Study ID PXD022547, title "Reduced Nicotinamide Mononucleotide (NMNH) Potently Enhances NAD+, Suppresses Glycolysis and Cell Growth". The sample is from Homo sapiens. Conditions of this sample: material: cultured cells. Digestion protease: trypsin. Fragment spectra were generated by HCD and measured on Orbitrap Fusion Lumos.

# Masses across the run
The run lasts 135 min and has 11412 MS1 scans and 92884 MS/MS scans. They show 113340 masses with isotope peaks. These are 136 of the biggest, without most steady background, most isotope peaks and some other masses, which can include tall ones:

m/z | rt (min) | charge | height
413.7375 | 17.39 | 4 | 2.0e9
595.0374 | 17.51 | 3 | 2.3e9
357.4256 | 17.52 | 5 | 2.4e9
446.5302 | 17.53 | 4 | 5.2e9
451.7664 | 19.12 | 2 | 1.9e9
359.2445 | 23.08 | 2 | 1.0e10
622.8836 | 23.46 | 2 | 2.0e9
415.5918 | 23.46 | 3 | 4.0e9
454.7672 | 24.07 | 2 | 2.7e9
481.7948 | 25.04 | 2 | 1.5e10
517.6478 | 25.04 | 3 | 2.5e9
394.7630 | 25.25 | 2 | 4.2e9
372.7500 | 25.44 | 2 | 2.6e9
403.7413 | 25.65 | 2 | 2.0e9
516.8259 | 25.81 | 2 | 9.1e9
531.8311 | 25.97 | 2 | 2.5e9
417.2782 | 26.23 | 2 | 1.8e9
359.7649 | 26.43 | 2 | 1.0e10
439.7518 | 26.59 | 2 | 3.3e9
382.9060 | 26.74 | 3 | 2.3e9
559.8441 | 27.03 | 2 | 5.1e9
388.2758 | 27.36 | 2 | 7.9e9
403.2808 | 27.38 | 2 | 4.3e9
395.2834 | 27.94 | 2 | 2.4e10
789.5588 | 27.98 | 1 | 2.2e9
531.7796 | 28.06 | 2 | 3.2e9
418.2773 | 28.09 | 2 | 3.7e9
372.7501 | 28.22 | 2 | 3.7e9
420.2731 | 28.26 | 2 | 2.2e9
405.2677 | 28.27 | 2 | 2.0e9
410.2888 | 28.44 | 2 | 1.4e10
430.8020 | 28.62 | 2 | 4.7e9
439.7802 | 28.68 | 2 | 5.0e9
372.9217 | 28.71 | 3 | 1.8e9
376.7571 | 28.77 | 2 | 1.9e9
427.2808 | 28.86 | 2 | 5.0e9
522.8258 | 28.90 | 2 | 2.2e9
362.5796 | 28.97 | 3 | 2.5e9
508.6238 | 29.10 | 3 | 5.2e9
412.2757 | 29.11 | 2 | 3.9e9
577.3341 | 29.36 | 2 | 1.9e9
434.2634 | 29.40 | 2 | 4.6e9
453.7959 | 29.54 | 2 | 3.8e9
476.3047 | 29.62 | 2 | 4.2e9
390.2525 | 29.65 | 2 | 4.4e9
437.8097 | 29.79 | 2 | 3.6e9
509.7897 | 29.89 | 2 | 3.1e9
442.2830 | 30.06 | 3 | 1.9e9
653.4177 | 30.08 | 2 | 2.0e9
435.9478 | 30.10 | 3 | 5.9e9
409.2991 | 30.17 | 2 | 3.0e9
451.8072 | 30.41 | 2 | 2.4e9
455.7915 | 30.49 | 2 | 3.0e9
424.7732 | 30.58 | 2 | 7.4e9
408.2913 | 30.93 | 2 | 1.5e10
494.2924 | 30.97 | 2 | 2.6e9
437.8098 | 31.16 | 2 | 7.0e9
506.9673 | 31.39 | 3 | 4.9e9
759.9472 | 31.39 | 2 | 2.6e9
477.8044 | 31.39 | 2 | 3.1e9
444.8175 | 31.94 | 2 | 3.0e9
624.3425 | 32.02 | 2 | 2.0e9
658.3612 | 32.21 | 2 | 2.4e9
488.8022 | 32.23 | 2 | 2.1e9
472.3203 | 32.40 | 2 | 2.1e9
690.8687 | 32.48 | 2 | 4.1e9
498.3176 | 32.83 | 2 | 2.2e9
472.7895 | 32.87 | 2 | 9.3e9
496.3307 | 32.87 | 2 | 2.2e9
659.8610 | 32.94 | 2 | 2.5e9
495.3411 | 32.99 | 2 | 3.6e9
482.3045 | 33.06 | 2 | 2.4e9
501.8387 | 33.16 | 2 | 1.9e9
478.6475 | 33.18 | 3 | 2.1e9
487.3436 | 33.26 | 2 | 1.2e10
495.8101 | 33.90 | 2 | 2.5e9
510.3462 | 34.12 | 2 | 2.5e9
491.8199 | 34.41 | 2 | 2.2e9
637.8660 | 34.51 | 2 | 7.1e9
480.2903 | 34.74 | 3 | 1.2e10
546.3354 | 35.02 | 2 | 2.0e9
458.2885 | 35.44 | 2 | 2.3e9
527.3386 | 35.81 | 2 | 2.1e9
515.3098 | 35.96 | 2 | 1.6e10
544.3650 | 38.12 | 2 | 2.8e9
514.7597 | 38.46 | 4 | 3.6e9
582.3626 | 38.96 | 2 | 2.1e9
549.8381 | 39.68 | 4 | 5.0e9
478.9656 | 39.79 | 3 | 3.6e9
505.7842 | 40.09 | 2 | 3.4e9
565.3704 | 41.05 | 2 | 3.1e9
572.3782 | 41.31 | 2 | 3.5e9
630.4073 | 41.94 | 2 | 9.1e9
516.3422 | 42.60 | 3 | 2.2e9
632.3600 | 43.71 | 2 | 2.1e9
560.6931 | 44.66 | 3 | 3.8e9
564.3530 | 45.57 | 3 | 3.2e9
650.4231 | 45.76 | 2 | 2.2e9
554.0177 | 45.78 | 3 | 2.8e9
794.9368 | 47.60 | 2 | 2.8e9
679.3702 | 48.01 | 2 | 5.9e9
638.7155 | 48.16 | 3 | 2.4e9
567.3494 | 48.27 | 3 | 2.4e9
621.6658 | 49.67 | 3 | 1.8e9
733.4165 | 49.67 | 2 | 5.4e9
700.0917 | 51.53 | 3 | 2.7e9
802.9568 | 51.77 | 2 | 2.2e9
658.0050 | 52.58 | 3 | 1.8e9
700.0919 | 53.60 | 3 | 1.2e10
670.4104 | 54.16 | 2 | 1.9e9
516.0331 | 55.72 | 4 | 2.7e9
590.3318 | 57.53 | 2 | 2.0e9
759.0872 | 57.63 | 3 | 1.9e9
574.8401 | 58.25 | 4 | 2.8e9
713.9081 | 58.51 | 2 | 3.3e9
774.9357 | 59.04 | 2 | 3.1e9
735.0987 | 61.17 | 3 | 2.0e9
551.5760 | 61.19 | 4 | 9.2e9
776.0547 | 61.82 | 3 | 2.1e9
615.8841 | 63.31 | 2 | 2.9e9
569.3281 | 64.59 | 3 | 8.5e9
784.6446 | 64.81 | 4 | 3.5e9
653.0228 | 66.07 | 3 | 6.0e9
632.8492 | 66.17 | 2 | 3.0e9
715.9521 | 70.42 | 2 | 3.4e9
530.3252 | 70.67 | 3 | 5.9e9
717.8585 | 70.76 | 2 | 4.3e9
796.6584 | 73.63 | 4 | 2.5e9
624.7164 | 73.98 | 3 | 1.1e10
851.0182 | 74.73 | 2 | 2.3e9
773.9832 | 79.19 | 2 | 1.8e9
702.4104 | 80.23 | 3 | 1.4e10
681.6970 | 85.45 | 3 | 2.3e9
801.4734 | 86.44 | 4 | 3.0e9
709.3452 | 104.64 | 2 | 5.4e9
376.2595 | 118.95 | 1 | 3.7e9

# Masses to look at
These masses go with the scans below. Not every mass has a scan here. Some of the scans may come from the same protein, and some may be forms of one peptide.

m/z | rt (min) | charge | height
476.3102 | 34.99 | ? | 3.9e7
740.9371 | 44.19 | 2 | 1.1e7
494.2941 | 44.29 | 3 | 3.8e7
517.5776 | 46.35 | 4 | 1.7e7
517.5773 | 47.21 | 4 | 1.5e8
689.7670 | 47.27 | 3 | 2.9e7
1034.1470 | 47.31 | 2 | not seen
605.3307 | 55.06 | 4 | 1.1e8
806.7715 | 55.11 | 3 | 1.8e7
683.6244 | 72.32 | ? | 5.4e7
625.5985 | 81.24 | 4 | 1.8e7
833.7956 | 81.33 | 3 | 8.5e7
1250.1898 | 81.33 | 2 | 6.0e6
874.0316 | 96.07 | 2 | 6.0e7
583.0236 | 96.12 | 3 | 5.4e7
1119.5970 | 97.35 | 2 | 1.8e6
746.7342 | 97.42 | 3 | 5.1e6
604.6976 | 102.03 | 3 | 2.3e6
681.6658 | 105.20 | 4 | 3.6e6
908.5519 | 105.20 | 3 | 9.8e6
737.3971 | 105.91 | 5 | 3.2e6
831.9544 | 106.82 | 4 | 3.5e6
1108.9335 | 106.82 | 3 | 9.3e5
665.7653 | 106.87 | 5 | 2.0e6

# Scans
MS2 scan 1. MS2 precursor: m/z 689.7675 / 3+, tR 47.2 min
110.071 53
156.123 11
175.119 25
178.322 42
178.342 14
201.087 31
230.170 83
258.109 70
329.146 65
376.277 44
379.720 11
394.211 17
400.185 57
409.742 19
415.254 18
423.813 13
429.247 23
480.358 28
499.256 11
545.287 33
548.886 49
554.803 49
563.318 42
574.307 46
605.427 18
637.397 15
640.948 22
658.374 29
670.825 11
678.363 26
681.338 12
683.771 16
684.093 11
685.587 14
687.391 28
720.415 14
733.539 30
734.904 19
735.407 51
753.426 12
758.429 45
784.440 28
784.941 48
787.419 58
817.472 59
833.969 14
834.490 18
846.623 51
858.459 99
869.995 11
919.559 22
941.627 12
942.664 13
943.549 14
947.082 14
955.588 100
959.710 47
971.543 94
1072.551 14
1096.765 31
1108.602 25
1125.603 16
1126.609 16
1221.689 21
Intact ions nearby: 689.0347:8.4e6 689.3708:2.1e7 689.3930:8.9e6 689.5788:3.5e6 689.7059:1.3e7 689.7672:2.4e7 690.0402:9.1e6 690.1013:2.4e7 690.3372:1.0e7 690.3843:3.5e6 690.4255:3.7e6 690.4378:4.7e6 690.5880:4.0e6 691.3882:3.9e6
Rank 1: [+229.1629]-GSGNLEAIHIIK[+229.1629]K[+229.1629] (0.99)
From: T-complex protein 1 subunit beta (CCT2, P78371)
Ion assignments:
H immonium: 110.071
internal EA: 201.087
intact tag: 230.170
y1: 376.277
y3^2: 423.813
y4^2: 480.358
b4: 545.287
y5^2: 548.886
b9^2: 554.803
y6^2: 605.427
y7^2: 640.948
b5: 658.374
parent-18^3: 683.771
parent-17^3: 684.093
y2: 733.539
b6: 787.419
y3: 846.623
b7: 858.459
a8: 943.549
y4: 959.710
b8: 971.543
y5: 1096.765
b9: 1108.602
b10: 1221.689
Probably co-isolated: [+229.1629]-AASDIAM[+15.9949]TELPPTHPIR (3+), giving y1 175.119, b4 574.307, b5 687.391, y6 720.415, b6 758.429, y7 817.472

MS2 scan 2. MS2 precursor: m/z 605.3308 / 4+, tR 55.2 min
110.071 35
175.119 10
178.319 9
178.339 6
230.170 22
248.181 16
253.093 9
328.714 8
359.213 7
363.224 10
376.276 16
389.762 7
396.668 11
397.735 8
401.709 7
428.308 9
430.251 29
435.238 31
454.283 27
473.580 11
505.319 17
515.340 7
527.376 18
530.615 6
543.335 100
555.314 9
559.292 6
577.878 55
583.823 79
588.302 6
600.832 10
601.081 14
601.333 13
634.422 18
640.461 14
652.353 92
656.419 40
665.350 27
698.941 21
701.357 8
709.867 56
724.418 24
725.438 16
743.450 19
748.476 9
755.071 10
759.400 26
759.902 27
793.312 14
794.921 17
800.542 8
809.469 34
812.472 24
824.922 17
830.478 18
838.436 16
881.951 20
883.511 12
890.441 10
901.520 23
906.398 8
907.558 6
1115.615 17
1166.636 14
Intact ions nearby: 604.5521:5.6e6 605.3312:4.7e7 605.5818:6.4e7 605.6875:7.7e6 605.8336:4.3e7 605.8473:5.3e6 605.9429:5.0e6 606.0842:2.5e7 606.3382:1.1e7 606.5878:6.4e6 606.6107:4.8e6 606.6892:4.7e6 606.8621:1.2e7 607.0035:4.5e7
Rank 1: [+229.1629]-EALLSSAVDHGSDEVK[+229.1629]FR (0.99)
From: T-complex protein 1 subunit beta (CCT2, P78371)
Ion assignments:
H immonium: 110.071
y1: 175.119
intact tag: 230.170
internal DH: 253.093
b1: 359.213
y4^2: 389.762
b2: 430.251
y9^3: 435.238
y5^2: 454.283
y10^3: 473.580
a3: 515.340
b3: 543.335
y7^2: 555.314
y13^3: 559.292
y8^2: 583.823
y14^3: 588.302
parent-18^4: 600.832
parent-17^4: 601.081
parent-17^4+i: 601.333
y9^2: 652.353
b4: 656.419
y10-17^2: 701.357
y10^2: 709.867
b5-18: 725.438
b5: 743.450
y11^2: 759.400
y11^2+i: 759.902
y12^2: 794.921
b6-18: 812.472
b6: 830.478
y13^2: 838.436
y14^2: 881.951
b7-18: 883.511
b7: 901.520
y5: 907.558
b9: 1115.615
y8: 1166.636

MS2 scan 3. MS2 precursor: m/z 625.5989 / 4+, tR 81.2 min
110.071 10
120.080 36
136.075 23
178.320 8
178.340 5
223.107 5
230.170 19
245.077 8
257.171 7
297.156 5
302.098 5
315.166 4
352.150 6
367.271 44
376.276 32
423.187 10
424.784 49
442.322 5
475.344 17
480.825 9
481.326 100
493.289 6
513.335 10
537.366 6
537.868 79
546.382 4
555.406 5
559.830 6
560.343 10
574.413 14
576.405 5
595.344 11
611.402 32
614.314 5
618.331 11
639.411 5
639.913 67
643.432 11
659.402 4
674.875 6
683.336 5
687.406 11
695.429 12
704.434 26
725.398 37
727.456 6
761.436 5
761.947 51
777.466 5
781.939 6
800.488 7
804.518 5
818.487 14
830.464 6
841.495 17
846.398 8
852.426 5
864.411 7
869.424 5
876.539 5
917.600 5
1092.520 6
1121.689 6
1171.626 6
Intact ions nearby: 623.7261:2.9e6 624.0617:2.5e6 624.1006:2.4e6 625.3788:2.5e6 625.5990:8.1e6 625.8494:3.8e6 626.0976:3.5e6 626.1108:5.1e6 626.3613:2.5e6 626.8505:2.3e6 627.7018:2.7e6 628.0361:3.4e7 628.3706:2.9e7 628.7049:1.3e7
Rank 1: LGGSLADSYLDEGFLLDK[+229.1629]K[+229.1629] (0.99)
From: T-complex protein 1 subunit beta (CCT2, P78371)
Ion assignments:
F immonium: 120.080
Y immonium: 136.075
intact tag: 230.170
internal DE: 245.077
b4-18: 297.156
internal DEG: 302.098
b4: 315.166
y2^2: 367.271
y1: 376.276
y3^2: 424.784
y4^2: 481.326
y5^2: 537.868
y6^2: 611.402
b7: 614.314
y7^2: 639.913
b8-18: 683.336
y8-18^2: 695.429
y8^2: 704.434
y9^2: 761.947
y10^2: 818.487
b9-18: 846.398
b9: 864.411
b11: 1092.520

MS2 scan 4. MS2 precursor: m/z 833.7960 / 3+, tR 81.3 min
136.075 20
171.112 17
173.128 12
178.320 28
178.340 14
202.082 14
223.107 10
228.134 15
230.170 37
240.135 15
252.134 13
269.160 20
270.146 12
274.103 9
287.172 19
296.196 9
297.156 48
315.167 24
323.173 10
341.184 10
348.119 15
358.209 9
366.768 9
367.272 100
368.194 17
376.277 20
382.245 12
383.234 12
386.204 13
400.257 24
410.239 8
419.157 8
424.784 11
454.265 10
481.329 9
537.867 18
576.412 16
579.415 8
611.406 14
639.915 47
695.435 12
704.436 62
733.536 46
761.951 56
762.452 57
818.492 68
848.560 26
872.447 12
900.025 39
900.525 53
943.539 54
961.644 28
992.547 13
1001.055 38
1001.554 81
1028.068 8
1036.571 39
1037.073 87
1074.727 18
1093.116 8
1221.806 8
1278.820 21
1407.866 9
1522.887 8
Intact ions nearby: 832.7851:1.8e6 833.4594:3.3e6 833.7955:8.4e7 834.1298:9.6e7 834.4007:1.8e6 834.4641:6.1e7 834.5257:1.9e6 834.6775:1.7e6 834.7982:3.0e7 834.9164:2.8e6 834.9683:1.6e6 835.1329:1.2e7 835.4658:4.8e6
Same neutral mass as scan 3, in a different charge state and at about the same time. Shared peaks include scan 3's y3^2, y4^2, y5^2, y6^2, y7^2, y8^2, y9^2 and y10^2.
Rank 1: LGGSLADSYLDEGFLLDK[+229.1629]K[+229.1629] (0.99)
From: T-complex protein 1 subunit beta (CCT2, P78371)
Ion assignments:
Y immonium: 136.075
b2: 171.112
internal GGS: 202.082
b3: 228.134
intact tag: 230.170
internal ADS: 274.103
a4: 287.172
b4-18: 297.156
b4: 315.167
y2^2: 367.272
y1: 376.277
b5-18: 410.239
y3^2: 424.784
y4^2: 481.329
y5^2: 537.867
y6^2: 611.406
y7^2: 639.915
y8-18^2: 695.435
y8^2: 704.436
y2: 733.536
y9^2: 761.951
y9^2+i: 762.452
y10^2: 818.492
y3: 848.560
y11^2: 900.025
y11^2+i: 900.525
y12^2: 943.539
y4: 961.644
y13-17^2: 992.547
y13^2: 1001.055
y13^2+i: 1001.554
y14-17^2: 1028.068
y14^2: 1036.571
y14^2+i: 1037.073
y5: 1074.727
y15^2: 1093.116
y6: 1221.806
y7: 1278.820
y8: 1407.866
y9: 1522.887

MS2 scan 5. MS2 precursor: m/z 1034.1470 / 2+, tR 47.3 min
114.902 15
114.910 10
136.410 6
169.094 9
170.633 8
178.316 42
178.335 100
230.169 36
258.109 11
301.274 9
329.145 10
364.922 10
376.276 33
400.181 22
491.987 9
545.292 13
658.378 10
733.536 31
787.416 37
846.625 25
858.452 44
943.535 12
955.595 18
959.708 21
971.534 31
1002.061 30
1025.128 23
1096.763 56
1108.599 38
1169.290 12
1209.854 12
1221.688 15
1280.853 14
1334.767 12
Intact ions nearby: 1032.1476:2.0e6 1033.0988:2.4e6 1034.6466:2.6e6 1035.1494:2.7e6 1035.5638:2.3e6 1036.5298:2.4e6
Same neutral mass as scan 1, in a different charge state and at about the same time. The peaks in common include that scan's b8, b9, b10, y1, y2, y3, y4 and y5.
Rank 1: [+229.1629]-GSGNLEAIHIIK[+229.1629]K[+229.1629] (0.99)
From: T-complex protein 1 subunit beta (CCT2, P78371)
Ion assignments:
intact tag: 230.169
y1: 376.276
b4: 545.292
b5: 658.378
y2: 733.536
b6: 787.416
y3: 846.625
b7: 858.452
y4: 959.708
b8: 971.534
parent-18^2: 1025.128
y5: 1096.763
b9: 1108.599
y6: 1209.854
b10: 1221.688
b11: 1334.767

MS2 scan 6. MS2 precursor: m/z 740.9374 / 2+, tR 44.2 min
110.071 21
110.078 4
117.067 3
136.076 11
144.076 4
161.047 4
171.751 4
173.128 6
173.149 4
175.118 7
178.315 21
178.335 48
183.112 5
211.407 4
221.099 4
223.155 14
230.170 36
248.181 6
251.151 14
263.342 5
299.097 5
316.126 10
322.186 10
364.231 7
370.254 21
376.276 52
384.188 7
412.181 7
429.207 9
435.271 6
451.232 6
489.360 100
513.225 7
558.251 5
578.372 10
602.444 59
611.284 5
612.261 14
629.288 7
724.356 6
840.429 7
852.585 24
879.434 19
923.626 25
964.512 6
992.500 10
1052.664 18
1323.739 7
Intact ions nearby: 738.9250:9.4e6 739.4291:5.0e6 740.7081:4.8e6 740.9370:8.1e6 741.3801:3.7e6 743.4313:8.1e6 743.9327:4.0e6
Rank 1: GSGNLEAIHIIK[+229.1629] (0.99)
From: T-complex protein 1 subunit beta (CCT2, P78371)
Ion assignments:
H immonium: 110.071
a2: 117.067
internal IH-28: 223.155
intact tag: 230.170
internal IH: 251.151
b4-17: 299.097
b4: 316.126
internal AIH: 322.186
internal IHI: 364.231
y1: 376.276
b5-17: 412.181
b5: 429.207
internal AIHI: 435.271
internal EAIH: 451.232
y2: 489.360
b6: 558.251
y3: 602.444
b7-18: 611.284
b7-17: 612.261
b7: 629.288
b8-18: 724.356
y5: 852.585
b9: 879.434
y6: 923.626
y7: 1052.664

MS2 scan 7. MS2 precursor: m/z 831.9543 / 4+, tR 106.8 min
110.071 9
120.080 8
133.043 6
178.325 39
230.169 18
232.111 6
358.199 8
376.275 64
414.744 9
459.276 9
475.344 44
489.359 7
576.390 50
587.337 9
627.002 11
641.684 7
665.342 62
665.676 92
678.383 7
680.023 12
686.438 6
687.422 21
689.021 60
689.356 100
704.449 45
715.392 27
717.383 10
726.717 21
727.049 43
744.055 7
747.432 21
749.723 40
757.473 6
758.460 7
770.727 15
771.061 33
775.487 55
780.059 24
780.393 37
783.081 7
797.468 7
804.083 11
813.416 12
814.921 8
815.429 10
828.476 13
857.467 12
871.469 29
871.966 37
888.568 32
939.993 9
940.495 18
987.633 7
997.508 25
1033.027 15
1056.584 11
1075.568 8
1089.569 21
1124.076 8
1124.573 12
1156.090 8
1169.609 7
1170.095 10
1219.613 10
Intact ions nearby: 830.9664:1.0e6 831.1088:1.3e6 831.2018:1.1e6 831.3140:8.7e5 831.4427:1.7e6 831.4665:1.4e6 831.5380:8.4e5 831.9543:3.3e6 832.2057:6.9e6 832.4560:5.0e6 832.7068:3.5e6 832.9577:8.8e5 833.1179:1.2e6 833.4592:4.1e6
Rank 1: [+229.1629]-GATQQILDEAERSLHDALC[+57.0215]VLAQTVK[+229.1629] (0.99)
From: T-complex protein 1 subunit beta (CCT2, P78371)
Ion assignments:
H immonium: 110.071
C(cam) immonium: 133.043
intact tag: 230.169
y1: 376.275
b3: 459.276
y2: 475.344
y3: 576.390
b4: 587.337
b15^3: 627.002
b16^3: 665.342
b16^3+i: 665.676
y4-18: 686.438
y4-17: 687.422
b17^3: 689.021
b17^3+i: 689.356
y4: 704.449
b5: 715.392
y23^4: 717.383
b18^3: 726.717
b18^3+i: 727.049
y5-18: 757.473
y5-17: 758.460
y5: 775.487
b19^3: 780.059
b19^3+i: 780.393
b13^2: 814.921
b13^2+i: 815.429
b6: 828.476
b14^2: 871.469
b14^2+i: 871.966
y6: 888.568
b15^2: 939.993
b15^2+i: 940.495
y7: 987.633
b16^2: 997.508
b17^2: 1033.027
b8: 1056.584
b18^2: 1089.569

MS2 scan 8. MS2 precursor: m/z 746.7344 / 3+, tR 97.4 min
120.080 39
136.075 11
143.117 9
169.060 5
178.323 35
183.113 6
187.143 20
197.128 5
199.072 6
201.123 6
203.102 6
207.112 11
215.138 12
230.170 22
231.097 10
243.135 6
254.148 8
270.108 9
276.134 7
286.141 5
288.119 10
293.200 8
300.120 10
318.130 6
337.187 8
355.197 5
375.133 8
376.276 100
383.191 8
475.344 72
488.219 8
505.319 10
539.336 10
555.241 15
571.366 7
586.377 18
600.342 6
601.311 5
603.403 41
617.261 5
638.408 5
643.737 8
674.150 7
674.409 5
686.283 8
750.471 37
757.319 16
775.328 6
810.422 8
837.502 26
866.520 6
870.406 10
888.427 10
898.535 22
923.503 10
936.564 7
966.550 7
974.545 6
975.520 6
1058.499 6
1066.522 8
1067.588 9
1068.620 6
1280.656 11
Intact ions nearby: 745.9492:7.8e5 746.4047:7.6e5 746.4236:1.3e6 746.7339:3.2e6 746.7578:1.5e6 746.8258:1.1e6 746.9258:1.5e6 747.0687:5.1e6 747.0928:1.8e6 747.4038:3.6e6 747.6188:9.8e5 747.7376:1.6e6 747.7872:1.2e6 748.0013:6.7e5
Rank 1: EGTIGDMAILGITESFQVK[+229.1629] (0.99)
From: T-complex protein 1 subunit beta (CCT2, P78371)
Ion assignments:
F immonium: 120.080
b2-18: 169.060
internal TI-28: 187.143
internal TI-18: 197.128
internal TE-28: 203.102
internal TI: 215.138
intact tag: 230.170
internal TE: 231.097
b3-18: 270.108
internal FQ: 276.134
internal IGD: 286.141
b3: 288.119
internal TES-18: 300.120
internal TES: 318.130
internal GDMA: 375.133
y1: 376.276
b4-18: 383.191
y2: 475.344
b6-18: 555.241
y3-17: 586.377
y3: 603.403
b7-18: 686.283
y4: 750.471
b8-18: 757.319
b8: 775.328
y5: 837.502
b9-18: 870.406
y6: 966.550
y7: 1067.588

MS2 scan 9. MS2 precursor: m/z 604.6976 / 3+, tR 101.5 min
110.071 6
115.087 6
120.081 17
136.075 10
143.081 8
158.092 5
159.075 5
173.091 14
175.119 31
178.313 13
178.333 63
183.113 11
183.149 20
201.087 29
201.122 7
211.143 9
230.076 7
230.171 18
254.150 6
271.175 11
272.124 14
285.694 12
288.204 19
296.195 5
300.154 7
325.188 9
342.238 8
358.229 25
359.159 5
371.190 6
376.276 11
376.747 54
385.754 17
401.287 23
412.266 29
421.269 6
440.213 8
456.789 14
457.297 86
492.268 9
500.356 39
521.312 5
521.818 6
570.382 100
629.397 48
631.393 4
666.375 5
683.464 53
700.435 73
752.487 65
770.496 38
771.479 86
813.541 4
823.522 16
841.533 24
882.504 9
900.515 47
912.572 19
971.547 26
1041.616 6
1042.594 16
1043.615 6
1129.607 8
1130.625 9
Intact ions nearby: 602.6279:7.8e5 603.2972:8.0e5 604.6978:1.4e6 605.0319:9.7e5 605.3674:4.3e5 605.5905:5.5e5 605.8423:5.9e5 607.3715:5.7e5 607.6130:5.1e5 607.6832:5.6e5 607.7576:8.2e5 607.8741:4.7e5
Rank 1: [+229.1629]-QVLLSAAEAAEVILR (0.99)
From: T-complex protein 1 subunit beta (CCT2, P78371)
Ion assignments:
internal AA-28: 115.087
internal AA: 143.081
y1-17: 158.092
internal SA: 159.075
internal AE-28: 173.091
y1: 175.119
internal LS-18: 183.113
internal AE: 201.087
internal LS: 201.122
intact tag: 230.171
y2-17: 271.175
internal AAE: 272.124
y2: 288.204
internal AEV: 300.154
b1: 358.229
internal SAAE: 359.159
internal AAEV: 371.190
y3: 401.287
b2: 457.297
y4: 500.356
b3: 570.382
y5: 629.397
b4: 683.464
y6: 700.435
b5-18: 752.487
b5: 770.496
y7: 771.479
a6: 813.541
b6-18: 823.522
b6: 841.533
y8-18: 882.504
y8: 900.515
b7: 912.572
y9: 971.547
b8: 1041.616
y10: 1042.594

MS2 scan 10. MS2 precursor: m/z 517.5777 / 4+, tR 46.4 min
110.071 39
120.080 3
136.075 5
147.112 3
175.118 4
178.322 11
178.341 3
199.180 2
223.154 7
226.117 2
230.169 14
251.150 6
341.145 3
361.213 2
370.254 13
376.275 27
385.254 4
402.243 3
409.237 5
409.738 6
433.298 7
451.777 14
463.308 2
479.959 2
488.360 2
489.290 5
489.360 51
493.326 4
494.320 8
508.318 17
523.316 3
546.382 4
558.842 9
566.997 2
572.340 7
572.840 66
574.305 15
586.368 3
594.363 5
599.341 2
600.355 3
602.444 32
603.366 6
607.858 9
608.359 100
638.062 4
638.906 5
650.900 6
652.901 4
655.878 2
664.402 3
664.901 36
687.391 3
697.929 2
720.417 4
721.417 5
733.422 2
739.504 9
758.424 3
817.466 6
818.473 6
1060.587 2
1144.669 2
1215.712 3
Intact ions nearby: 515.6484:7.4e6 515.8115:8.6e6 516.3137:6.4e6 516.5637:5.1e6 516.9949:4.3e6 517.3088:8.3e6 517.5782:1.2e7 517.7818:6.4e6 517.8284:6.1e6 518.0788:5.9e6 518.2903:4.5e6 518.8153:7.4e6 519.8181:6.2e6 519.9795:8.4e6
Compared with scan 6, this peptide measures about 586.42 Da heavier. The peaks in common include that scan's y1, y2 and y3. Shifted by that mass: that scan's b6 to 1144.669 (b7 here), b7 to 1215.712 (b8 here).
Rank 1: [+229.1629]-K[+229.1629]GSGNLEAIHIIK[+229.1629] (0.99)
From: T-complex protein 1 subunit beta (CCT2, P78371)
Ion assignments:
H immonium: 110.071
internal IH-28: 223.154
intact tag: 230.169
internal IH: 251.150
y4^2: 370.254
y1: 376.275
b5^2: 451.777
b10^3: 489.290
y2: 489.360
b6^2: 508.318
b7^2: 572.840
y3: 602.444
b8^2: 608.359
b9^2: 664.901
y4: 739.504
b7: 1144.669
b8: 1215.712

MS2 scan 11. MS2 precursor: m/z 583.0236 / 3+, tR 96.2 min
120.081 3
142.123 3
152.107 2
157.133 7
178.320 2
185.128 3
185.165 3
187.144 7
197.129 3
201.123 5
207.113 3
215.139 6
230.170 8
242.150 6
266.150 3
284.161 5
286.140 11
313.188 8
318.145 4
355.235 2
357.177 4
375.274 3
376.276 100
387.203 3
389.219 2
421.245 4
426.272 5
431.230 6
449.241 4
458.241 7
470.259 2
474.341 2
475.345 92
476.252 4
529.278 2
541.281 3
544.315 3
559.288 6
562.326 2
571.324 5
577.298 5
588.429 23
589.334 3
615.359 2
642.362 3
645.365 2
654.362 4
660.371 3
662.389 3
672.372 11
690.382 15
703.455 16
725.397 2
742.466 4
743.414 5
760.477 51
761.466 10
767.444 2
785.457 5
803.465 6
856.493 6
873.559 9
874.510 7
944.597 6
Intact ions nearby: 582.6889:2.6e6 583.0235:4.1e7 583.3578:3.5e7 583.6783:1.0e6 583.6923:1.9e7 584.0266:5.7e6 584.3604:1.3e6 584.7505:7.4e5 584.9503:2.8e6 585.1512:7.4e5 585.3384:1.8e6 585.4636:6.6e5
Rank 1: LTSFIGAIAIGDLVK[+229.1629] (0.99)
From: T-complex protein 1 subunit beta (CCT2, P78371)
Ion assignments:
F immonium: 120.081
internal AI-28: 157.133
internal AI: 185.128
a2: 187.144
b2-18: 197.129
b2: 215.139
intact tag: 230.170
internal IGA: 242.150
b3-18: 284.161
internal IGD: 286.140
internal GAIA: 313.188
internal IGAI: 355.235
internal AIGD: 357.177
y1: 376.276
internal FIGA: 389.219
a4: 421.245
b4-18: 431.230
b4: 449.241
y2: 475.345
b5-18: 544.315
b5: 562.326
y3: 588.429
a7: 662.389
b7-18: 672.372
b7: 690.382
y4: 703.455
y5-18: 742.466
y5: 760.477
b8-18: 785.457
b8: 803.465
b9-18: 856.493
y6: 873.559
b9: 874.510
y7: 944.597

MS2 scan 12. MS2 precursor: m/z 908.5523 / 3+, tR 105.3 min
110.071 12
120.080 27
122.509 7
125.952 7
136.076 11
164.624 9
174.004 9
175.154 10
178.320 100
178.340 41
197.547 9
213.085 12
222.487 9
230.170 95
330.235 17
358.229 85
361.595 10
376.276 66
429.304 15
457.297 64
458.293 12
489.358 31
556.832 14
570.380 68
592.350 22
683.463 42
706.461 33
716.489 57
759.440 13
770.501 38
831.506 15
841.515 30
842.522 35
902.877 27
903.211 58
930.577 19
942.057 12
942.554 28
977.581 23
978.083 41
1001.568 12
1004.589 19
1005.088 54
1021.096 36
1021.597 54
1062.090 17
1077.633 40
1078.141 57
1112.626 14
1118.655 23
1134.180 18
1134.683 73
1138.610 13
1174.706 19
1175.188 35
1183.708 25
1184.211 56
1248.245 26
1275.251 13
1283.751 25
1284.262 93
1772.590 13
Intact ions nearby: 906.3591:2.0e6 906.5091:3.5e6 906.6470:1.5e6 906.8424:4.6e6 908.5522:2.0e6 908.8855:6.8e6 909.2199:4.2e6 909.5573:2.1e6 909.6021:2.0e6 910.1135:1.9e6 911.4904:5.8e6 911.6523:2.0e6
Against scan 9, the neutral mass is about 911.56 Da heavier. Recurring here: scan 9's b1, b2, b3, b4 and b5.
Rank 1: [+229.1629]-QVLLSAAEAAEVILRVDNIIK[+229.1629] (0.99)
From: T-complex protein 1 subunit beta (CCT2, P78371)
Ion assignments:
intact tag: 230.170
a1: 330.235
b1: 358.229
y1: 376.276
a2: 429.304
b2: 457.297
y2: 489.358
b3: 570.380
b4: 683.463
y10^2: 706.461
y4: 716.489
b5: 770.501
y5: 831.506
parent-17^3: 902.877
parent-17^3+i: 903.211
y6: 930.577
y15^2: 942.057
y16^2: 977.581
y16^2+i: 978.083
b17^2: 1004.589
y17^2: 1021.096
y17^2+i: 1021.597
y18^2: 1077.633
y18^2+i: 1078.141
y19^2: 1134.180
b20^2: 1174.706
y20-17^2: 1175.188
b10: 1183.708

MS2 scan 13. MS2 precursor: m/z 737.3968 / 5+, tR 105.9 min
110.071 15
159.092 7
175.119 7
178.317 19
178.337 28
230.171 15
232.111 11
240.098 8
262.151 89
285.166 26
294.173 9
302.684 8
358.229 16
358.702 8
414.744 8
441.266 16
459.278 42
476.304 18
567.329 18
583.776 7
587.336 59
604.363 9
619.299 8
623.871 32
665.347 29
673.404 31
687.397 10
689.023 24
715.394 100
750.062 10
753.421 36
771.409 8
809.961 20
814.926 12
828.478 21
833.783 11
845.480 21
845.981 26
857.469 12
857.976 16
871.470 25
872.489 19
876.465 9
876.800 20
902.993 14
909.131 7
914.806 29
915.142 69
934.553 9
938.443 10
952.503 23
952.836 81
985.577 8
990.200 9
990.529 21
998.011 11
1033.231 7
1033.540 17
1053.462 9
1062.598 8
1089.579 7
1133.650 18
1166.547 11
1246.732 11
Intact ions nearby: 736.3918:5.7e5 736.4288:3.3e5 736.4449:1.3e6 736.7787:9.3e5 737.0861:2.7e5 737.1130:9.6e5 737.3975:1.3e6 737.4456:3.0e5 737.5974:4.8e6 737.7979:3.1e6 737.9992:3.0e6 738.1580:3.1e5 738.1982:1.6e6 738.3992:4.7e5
Against scan 7, the neutral mass is about 358.16 Da heavier. Shared peaks include scan 7's b4, b5, b6, b13^2, b14^2, b16^3, b17^3 and b18^2. Shifted by that mass: that scan's y3 to 934.553 (y6 here), y5 to 1133.650 (y8 here), y6 to 1246.732 (y9 here).
Rank 1: [+229.1629]-GATQQILDEAERSLHDALC[+57.0215]VLAQTVK[+229.1629]DSR (0.99)
From: T-complex protein 1 subunit beta (CCT2, P78371)
Ion assignments:
H immonium: 110.071
y1: 175.119
intact tag: 230.171
y2: 262.151
b2: 358.229
b3-18: 441.266
b3: 459.278
y8^2: 567.329
b4: 587.336
y9^2: 623.871
b16^3: 665.347
y10^2: 673.404
a5: 687.397
b17^3: 689.023
b5: 715.394
y11^2: 753.421
b12^2: 771.409
y12^2: 809.961
b13^2: 814.926
b6: 828.478
y13^2: 845.480
y13^2+i: 845.981
b14^2: 871.470
y21^3: 876.465
y21^3+i: 876.800
y14^2: 902.993
y22^3: 914.806
y22^3+i: 915.142
y6: 934.553
y23^3: 952.503
y24^3: 990.200
y24^3+i: 990.529
b18^2: 1089.579
y8: 1133.650
y9: 1246.732

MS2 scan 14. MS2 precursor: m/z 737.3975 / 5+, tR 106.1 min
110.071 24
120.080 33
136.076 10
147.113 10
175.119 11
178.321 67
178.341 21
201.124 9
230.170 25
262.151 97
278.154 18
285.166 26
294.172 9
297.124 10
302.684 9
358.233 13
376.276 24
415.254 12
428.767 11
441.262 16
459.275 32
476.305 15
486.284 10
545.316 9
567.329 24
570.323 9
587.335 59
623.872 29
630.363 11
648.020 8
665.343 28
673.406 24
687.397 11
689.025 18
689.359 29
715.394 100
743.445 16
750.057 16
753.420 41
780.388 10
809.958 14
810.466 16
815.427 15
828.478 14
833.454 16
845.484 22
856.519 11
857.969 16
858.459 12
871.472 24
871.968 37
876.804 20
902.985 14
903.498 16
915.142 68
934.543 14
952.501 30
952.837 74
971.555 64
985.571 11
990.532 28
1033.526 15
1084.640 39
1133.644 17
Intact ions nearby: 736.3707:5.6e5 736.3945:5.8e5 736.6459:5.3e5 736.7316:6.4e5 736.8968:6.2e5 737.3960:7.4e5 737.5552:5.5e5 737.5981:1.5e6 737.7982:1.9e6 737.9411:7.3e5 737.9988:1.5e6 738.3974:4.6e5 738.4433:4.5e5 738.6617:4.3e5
Same precursor as scan 13 and at about the same time. The peaks in common include scan 13's y8^2, y9^2, y10^2, y11^2, y12^2, y13^2, y14^2 and y23^3.
Rank 1: [+229.1629]-GATQQILDEAERSLHDALC[+57.0215]VLAQTVK[+229.1629]DSR (0.99)
From: T-complex protein 1 subunit beta (CCT2, P78371)
Ion assignments:
H immonium: 110.071
y1: 175.119
internal SL: 201.124
intact tag: 230.170
y2: 262.151
b2: 358.233
b3-18: 441.262
b3: 459.275
y8^2: 567.329
b4: 587.335
y9^2: 623.872
y15^3: 648.020
b16^3: 665.343
y10^2: 673.406
a5: 687.397
b17^3: 689.025
b17^3+i: 689.359
b5: 715.394
y11^2: 753.420
y12^2: 809.958
b6-18: 810.466
b6: 828.478
y20^3: 833.454
y13^2: 845.484
b14^2: 871.472
b14^2+i: 871.968
y14^2: 902.985
y6: 934.543
y23^3: 952.501
y23^3+i: 952.837
y8: 1133.644

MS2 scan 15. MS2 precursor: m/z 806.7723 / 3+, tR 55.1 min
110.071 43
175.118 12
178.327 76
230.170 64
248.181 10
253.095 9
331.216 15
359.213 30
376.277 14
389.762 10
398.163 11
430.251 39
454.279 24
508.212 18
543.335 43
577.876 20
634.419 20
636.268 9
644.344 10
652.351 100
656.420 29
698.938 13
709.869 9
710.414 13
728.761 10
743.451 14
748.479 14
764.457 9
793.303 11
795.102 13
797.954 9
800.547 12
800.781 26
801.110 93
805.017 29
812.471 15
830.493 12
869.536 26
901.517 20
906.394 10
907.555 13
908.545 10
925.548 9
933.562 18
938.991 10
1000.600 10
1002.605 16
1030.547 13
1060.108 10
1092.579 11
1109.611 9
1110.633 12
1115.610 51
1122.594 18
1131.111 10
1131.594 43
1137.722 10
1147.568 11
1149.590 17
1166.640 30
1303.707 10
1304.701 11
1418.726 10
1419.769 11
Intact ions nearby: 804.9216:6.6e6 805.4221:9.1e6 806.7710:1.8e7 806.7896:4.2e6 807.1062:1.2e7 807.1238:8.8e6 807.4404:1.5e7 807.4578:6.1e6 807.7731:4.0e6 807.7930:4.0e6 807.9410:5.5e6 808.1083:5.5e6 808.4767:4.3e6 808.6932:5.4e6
The same neutral mass as scan 2, at another charge and at about the same time. Shared peaks include scan 2's b9, y1, y4^2, y5, y5^2, y8, y9^2 and y10^2.
Rank 1: [+229.1629]-EALLSSAVDHGSDEVK[+229.1629]FR (0.99)
From: T-complex protein 1 subunit beta (CCT2, P78371)
Ion assignments:
H immonium: 110.071
y1: 175.118
intact tag: 230.170
internal DH: 253.095
a1: 331.216
b1: 359.213
y4^2: 389.762
b2: 430.251
y5^2: 454.279
b3: 543.335
y9^2: 652.351
b4: 656.420
y10^2: 709.869
b5: 743.451
parent-18^3: 800.781
parent-17^3: 801.110
b6-18: 812.471
b6: 830.493
b7: 901.517
y5: 907.555
b8: 1000.600
y17^2: 1030.547
y7-17: 1092.579
y7: 1109.611
b9: 1115.610
b17^2: 1122.594
y8-17: 1149.590
y8: 1166.640
y9: 1303.707
y9+i: 1304.701
y10: 1418.726

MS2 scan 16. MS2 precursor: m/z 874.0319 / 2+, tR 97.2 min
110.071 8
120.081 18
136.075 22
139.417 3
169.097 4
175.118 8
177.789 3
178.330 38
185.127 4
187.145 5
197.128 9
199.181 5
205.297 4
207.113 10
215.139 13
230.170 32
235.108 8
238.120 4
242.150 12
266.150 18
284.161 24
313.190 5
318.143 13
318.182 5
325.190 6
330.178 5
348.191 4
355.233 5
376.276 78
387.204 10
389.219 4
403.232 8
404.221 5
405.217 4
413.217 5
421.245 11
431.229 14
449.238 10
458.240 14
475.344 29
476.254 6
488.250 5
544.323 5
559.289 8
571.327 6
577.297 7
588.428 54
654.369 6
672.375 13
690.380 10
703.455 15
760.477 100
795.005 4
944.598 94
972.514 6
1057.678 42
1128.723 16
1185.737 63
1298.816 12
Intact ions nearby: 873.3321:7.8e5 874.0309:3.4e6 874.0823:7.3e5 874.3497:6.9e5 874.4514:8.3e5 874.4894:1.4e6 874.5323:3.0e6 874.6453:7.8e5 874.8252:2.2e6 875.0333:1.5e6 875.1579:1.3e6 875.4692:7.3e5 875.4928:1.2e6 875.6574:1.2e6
Same neutral mass as scan 11, in a different charge state. The peaks in common include scan 11's b4, b7, y1, y2, y3, y4, y5 and y7.
Rank 1: LTSFIGAIAIGDLVK[+229.1629] (0.99)
From: T-complex protein 1 subunit beta (CCT2, P78371)
Ion assignments:
F immonium: 120.081
internal AI: 185.127
a2: 187.145
b2-18: 197.128
internal SF-28: 207.113
b2: 215.139
intact tag: 230.170
internal SF: 235.108
internal IGA: 242.150
b3-18: 284.161
internal GAIA: 313.190
internal FIG: 318.182
internal SFI-18: 330.178
internal SFI: 348.191
internal IGAI: 355.233
y1: 376.276
internal FIGA: 389.219
a4: 421.245
b4-18: 431.229
b4: 449.238
y2: 475.344
y3: 588.428
b7-18: 672.375
b7: 690.380
y4: 703.455
y5: 760.477
y7: 944.598
y8: 1057.678
y9: 1128.723
y10: 1185.737
y11: 1298.816

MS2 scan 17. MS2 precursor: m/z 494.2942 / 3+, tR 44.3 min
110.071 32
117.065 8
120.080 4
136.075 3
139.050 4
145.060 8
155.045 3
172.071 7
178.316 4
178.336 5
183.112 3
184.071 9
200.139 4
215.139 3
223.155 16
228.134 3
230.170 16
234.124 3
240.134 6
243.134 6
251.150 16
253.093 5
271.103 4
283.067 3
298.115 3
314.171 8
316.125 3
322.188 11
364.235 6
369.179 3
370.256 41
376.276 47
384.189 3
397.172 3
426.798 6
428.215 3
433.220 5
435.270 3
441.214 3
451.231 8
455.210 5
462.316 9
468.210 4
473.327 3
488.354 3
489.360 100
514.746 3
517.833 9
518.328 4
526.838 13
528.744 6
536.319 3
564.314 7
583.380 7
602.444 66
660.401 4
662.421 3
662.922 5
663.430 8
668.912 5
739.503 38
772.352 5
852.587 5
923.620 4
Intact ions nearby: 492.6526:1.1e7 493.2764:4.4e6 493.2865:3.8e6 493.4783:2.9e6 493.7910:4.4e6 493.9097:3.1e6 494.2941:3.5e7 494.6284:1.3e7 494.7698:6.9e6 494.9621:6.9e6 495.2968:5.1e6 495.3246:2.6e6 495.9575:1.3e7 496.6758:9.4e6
The same neutral mass as scan 6, at another charge and at about the same time. Shared peaks include scan 6's b4, y1, y2, y3, y5 and y6.
Rank 1: GSGNLEAIHIIK[+229.1629] (0.99)
From: T-complex protein 1 subunit beta (CCT2, P78371)
Ion assignments:
H immonium: 110.071
a2: 117.065
b2: 145.060
internal GN: 172.071
b3-18: 184.071
internal NL-28: 200.139
internal LE-28: 215.139
internal IH-28: 223.155
internal NL: 228.134
intact tag: 230.170
internal LE: 243.134
internal IH: 251.150
b4-18: 298.115
internal LEA: 314.171
b4: 316.125
internal AIH: 322.188
internal IHI: 364.235
y4^2: 370.256
y1: 376.276
y5^2: 426.798
internal NLEA: 428.215
internal AIHI: 435.270
internal EAIH: 451.231
y6^2: 462.316
y2: 489.360
y7-18^2: 517.833
y7-17^2: 518.328
y7^2: 526.838
y8^2: 583.380
y3: 602.444
y10-17^2: 660.401
y10^2: 668.912
y4: 739.503
y5: 852.587
y6: 923.620

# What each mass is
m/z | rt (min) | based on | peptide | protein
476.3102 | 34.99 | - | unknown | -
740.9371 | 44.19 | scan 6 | GSGNLEAIHIIK[+229.1629] | CCT2
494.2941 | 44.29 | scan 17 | GSGNLEAIHIIK[+229.1629] | CCT2
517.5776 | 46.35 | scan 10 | [+229.1629]-K[+229.1629]GSGNLEAIHIIK[+229.1629] | CCT2
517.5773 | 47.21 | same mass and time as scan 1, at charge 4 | [+229.1629]-GSGNLEAIHIIK[+229.1629]K[+229.1629] | CCT2
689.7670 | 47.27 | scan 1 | [+229.1629]-GSGNLEAIHIIK[+229.1629]K[+229.1629] | CCT2
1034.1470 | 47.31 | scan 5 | [+229.1629]-GSGNLEAIHIIK[+229.1629]K[+229.1629] | CCT2
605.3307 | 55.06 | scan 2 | [+229.1629]-EALLSSAVDHGSDEVK[+229.1629]FR | CCT2
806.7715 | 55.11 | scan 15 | [+229.1629]-EALLSSAVDHGSDEVK[+229.1629]FR | CCT2
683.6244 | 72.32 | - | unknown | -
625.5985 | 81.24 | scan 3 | LGGSLADSYLDEGFLLDK[+229.1629]K[+229.1629] | CCT2
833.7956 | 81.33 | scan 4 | LGGSLADSYLDEGFLLDK[+229.1629]K[+229.1629] | CCT2
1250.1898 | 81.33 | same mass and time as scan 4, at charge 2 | LGGSLADSYLDEGFLLDK[+229.1629]K[+229.1629] | CCT2
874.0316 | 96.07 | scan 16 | LTSFIGAIAIGDLVK[+229.1629] | CCT2
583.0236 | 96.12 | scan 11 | LTSFIGAIAIGDLVK[+229.1629] | CCT2
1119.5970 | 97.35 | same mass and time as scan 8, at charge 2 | EGTIGDMAILGITESFQVK[+229.1629] | CCT2
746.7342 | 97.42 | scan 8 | EGTIGDMAILGITESFQVK[+229.1629] | CCT2
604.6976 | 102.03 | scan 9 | [+229.1629]-QVLLSAAEAAEVILR | CCT2
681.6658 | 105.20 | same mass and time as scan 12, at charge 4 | [+229.1629]-QVLLSAAEAAEVILRVDNIIK[+229.1629] | CCT2
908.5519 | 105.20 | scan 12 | [+229.1629]-QVLLSAAEAAEVILRVDNIIK[+229.1629] | CCT2
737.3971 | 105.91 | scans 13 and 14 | [+229.1629]-GATQQILDEAERSLHDALC[+57.0215]VLAQTVK[+229.1629]DSR | CCT2
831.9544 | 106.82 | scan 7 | [+229.1629]-GATQQILDEAERSLHDALC[+57.0215]VLAQTVK[+229.1629] | CCT2
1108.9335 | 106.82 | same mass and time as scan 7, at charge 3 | [+229.1629]-GATQQILDEAERSLHDALC[+57.0215]VLAQTVK[+229.1629] | CCT2
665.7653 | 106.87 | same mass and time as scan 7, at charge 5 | [+229.1629]-GATQQILDEAERSLHDALC[+57.0215]VLAQTVK[+229.1629] | CCT2

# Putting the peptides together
- Scans 1, 2, 3, 4, 5, 6, 7, 8, 9, 10, 11, 12, 13, 14, 15, 16 and 17: 11 peptides of T-complex protein 1 subunit beta (CCT2, P78371). These scans cover residues 26-40, 139-156, 191-223, 377-405, 482-500 and 502-522 of its 535 residues.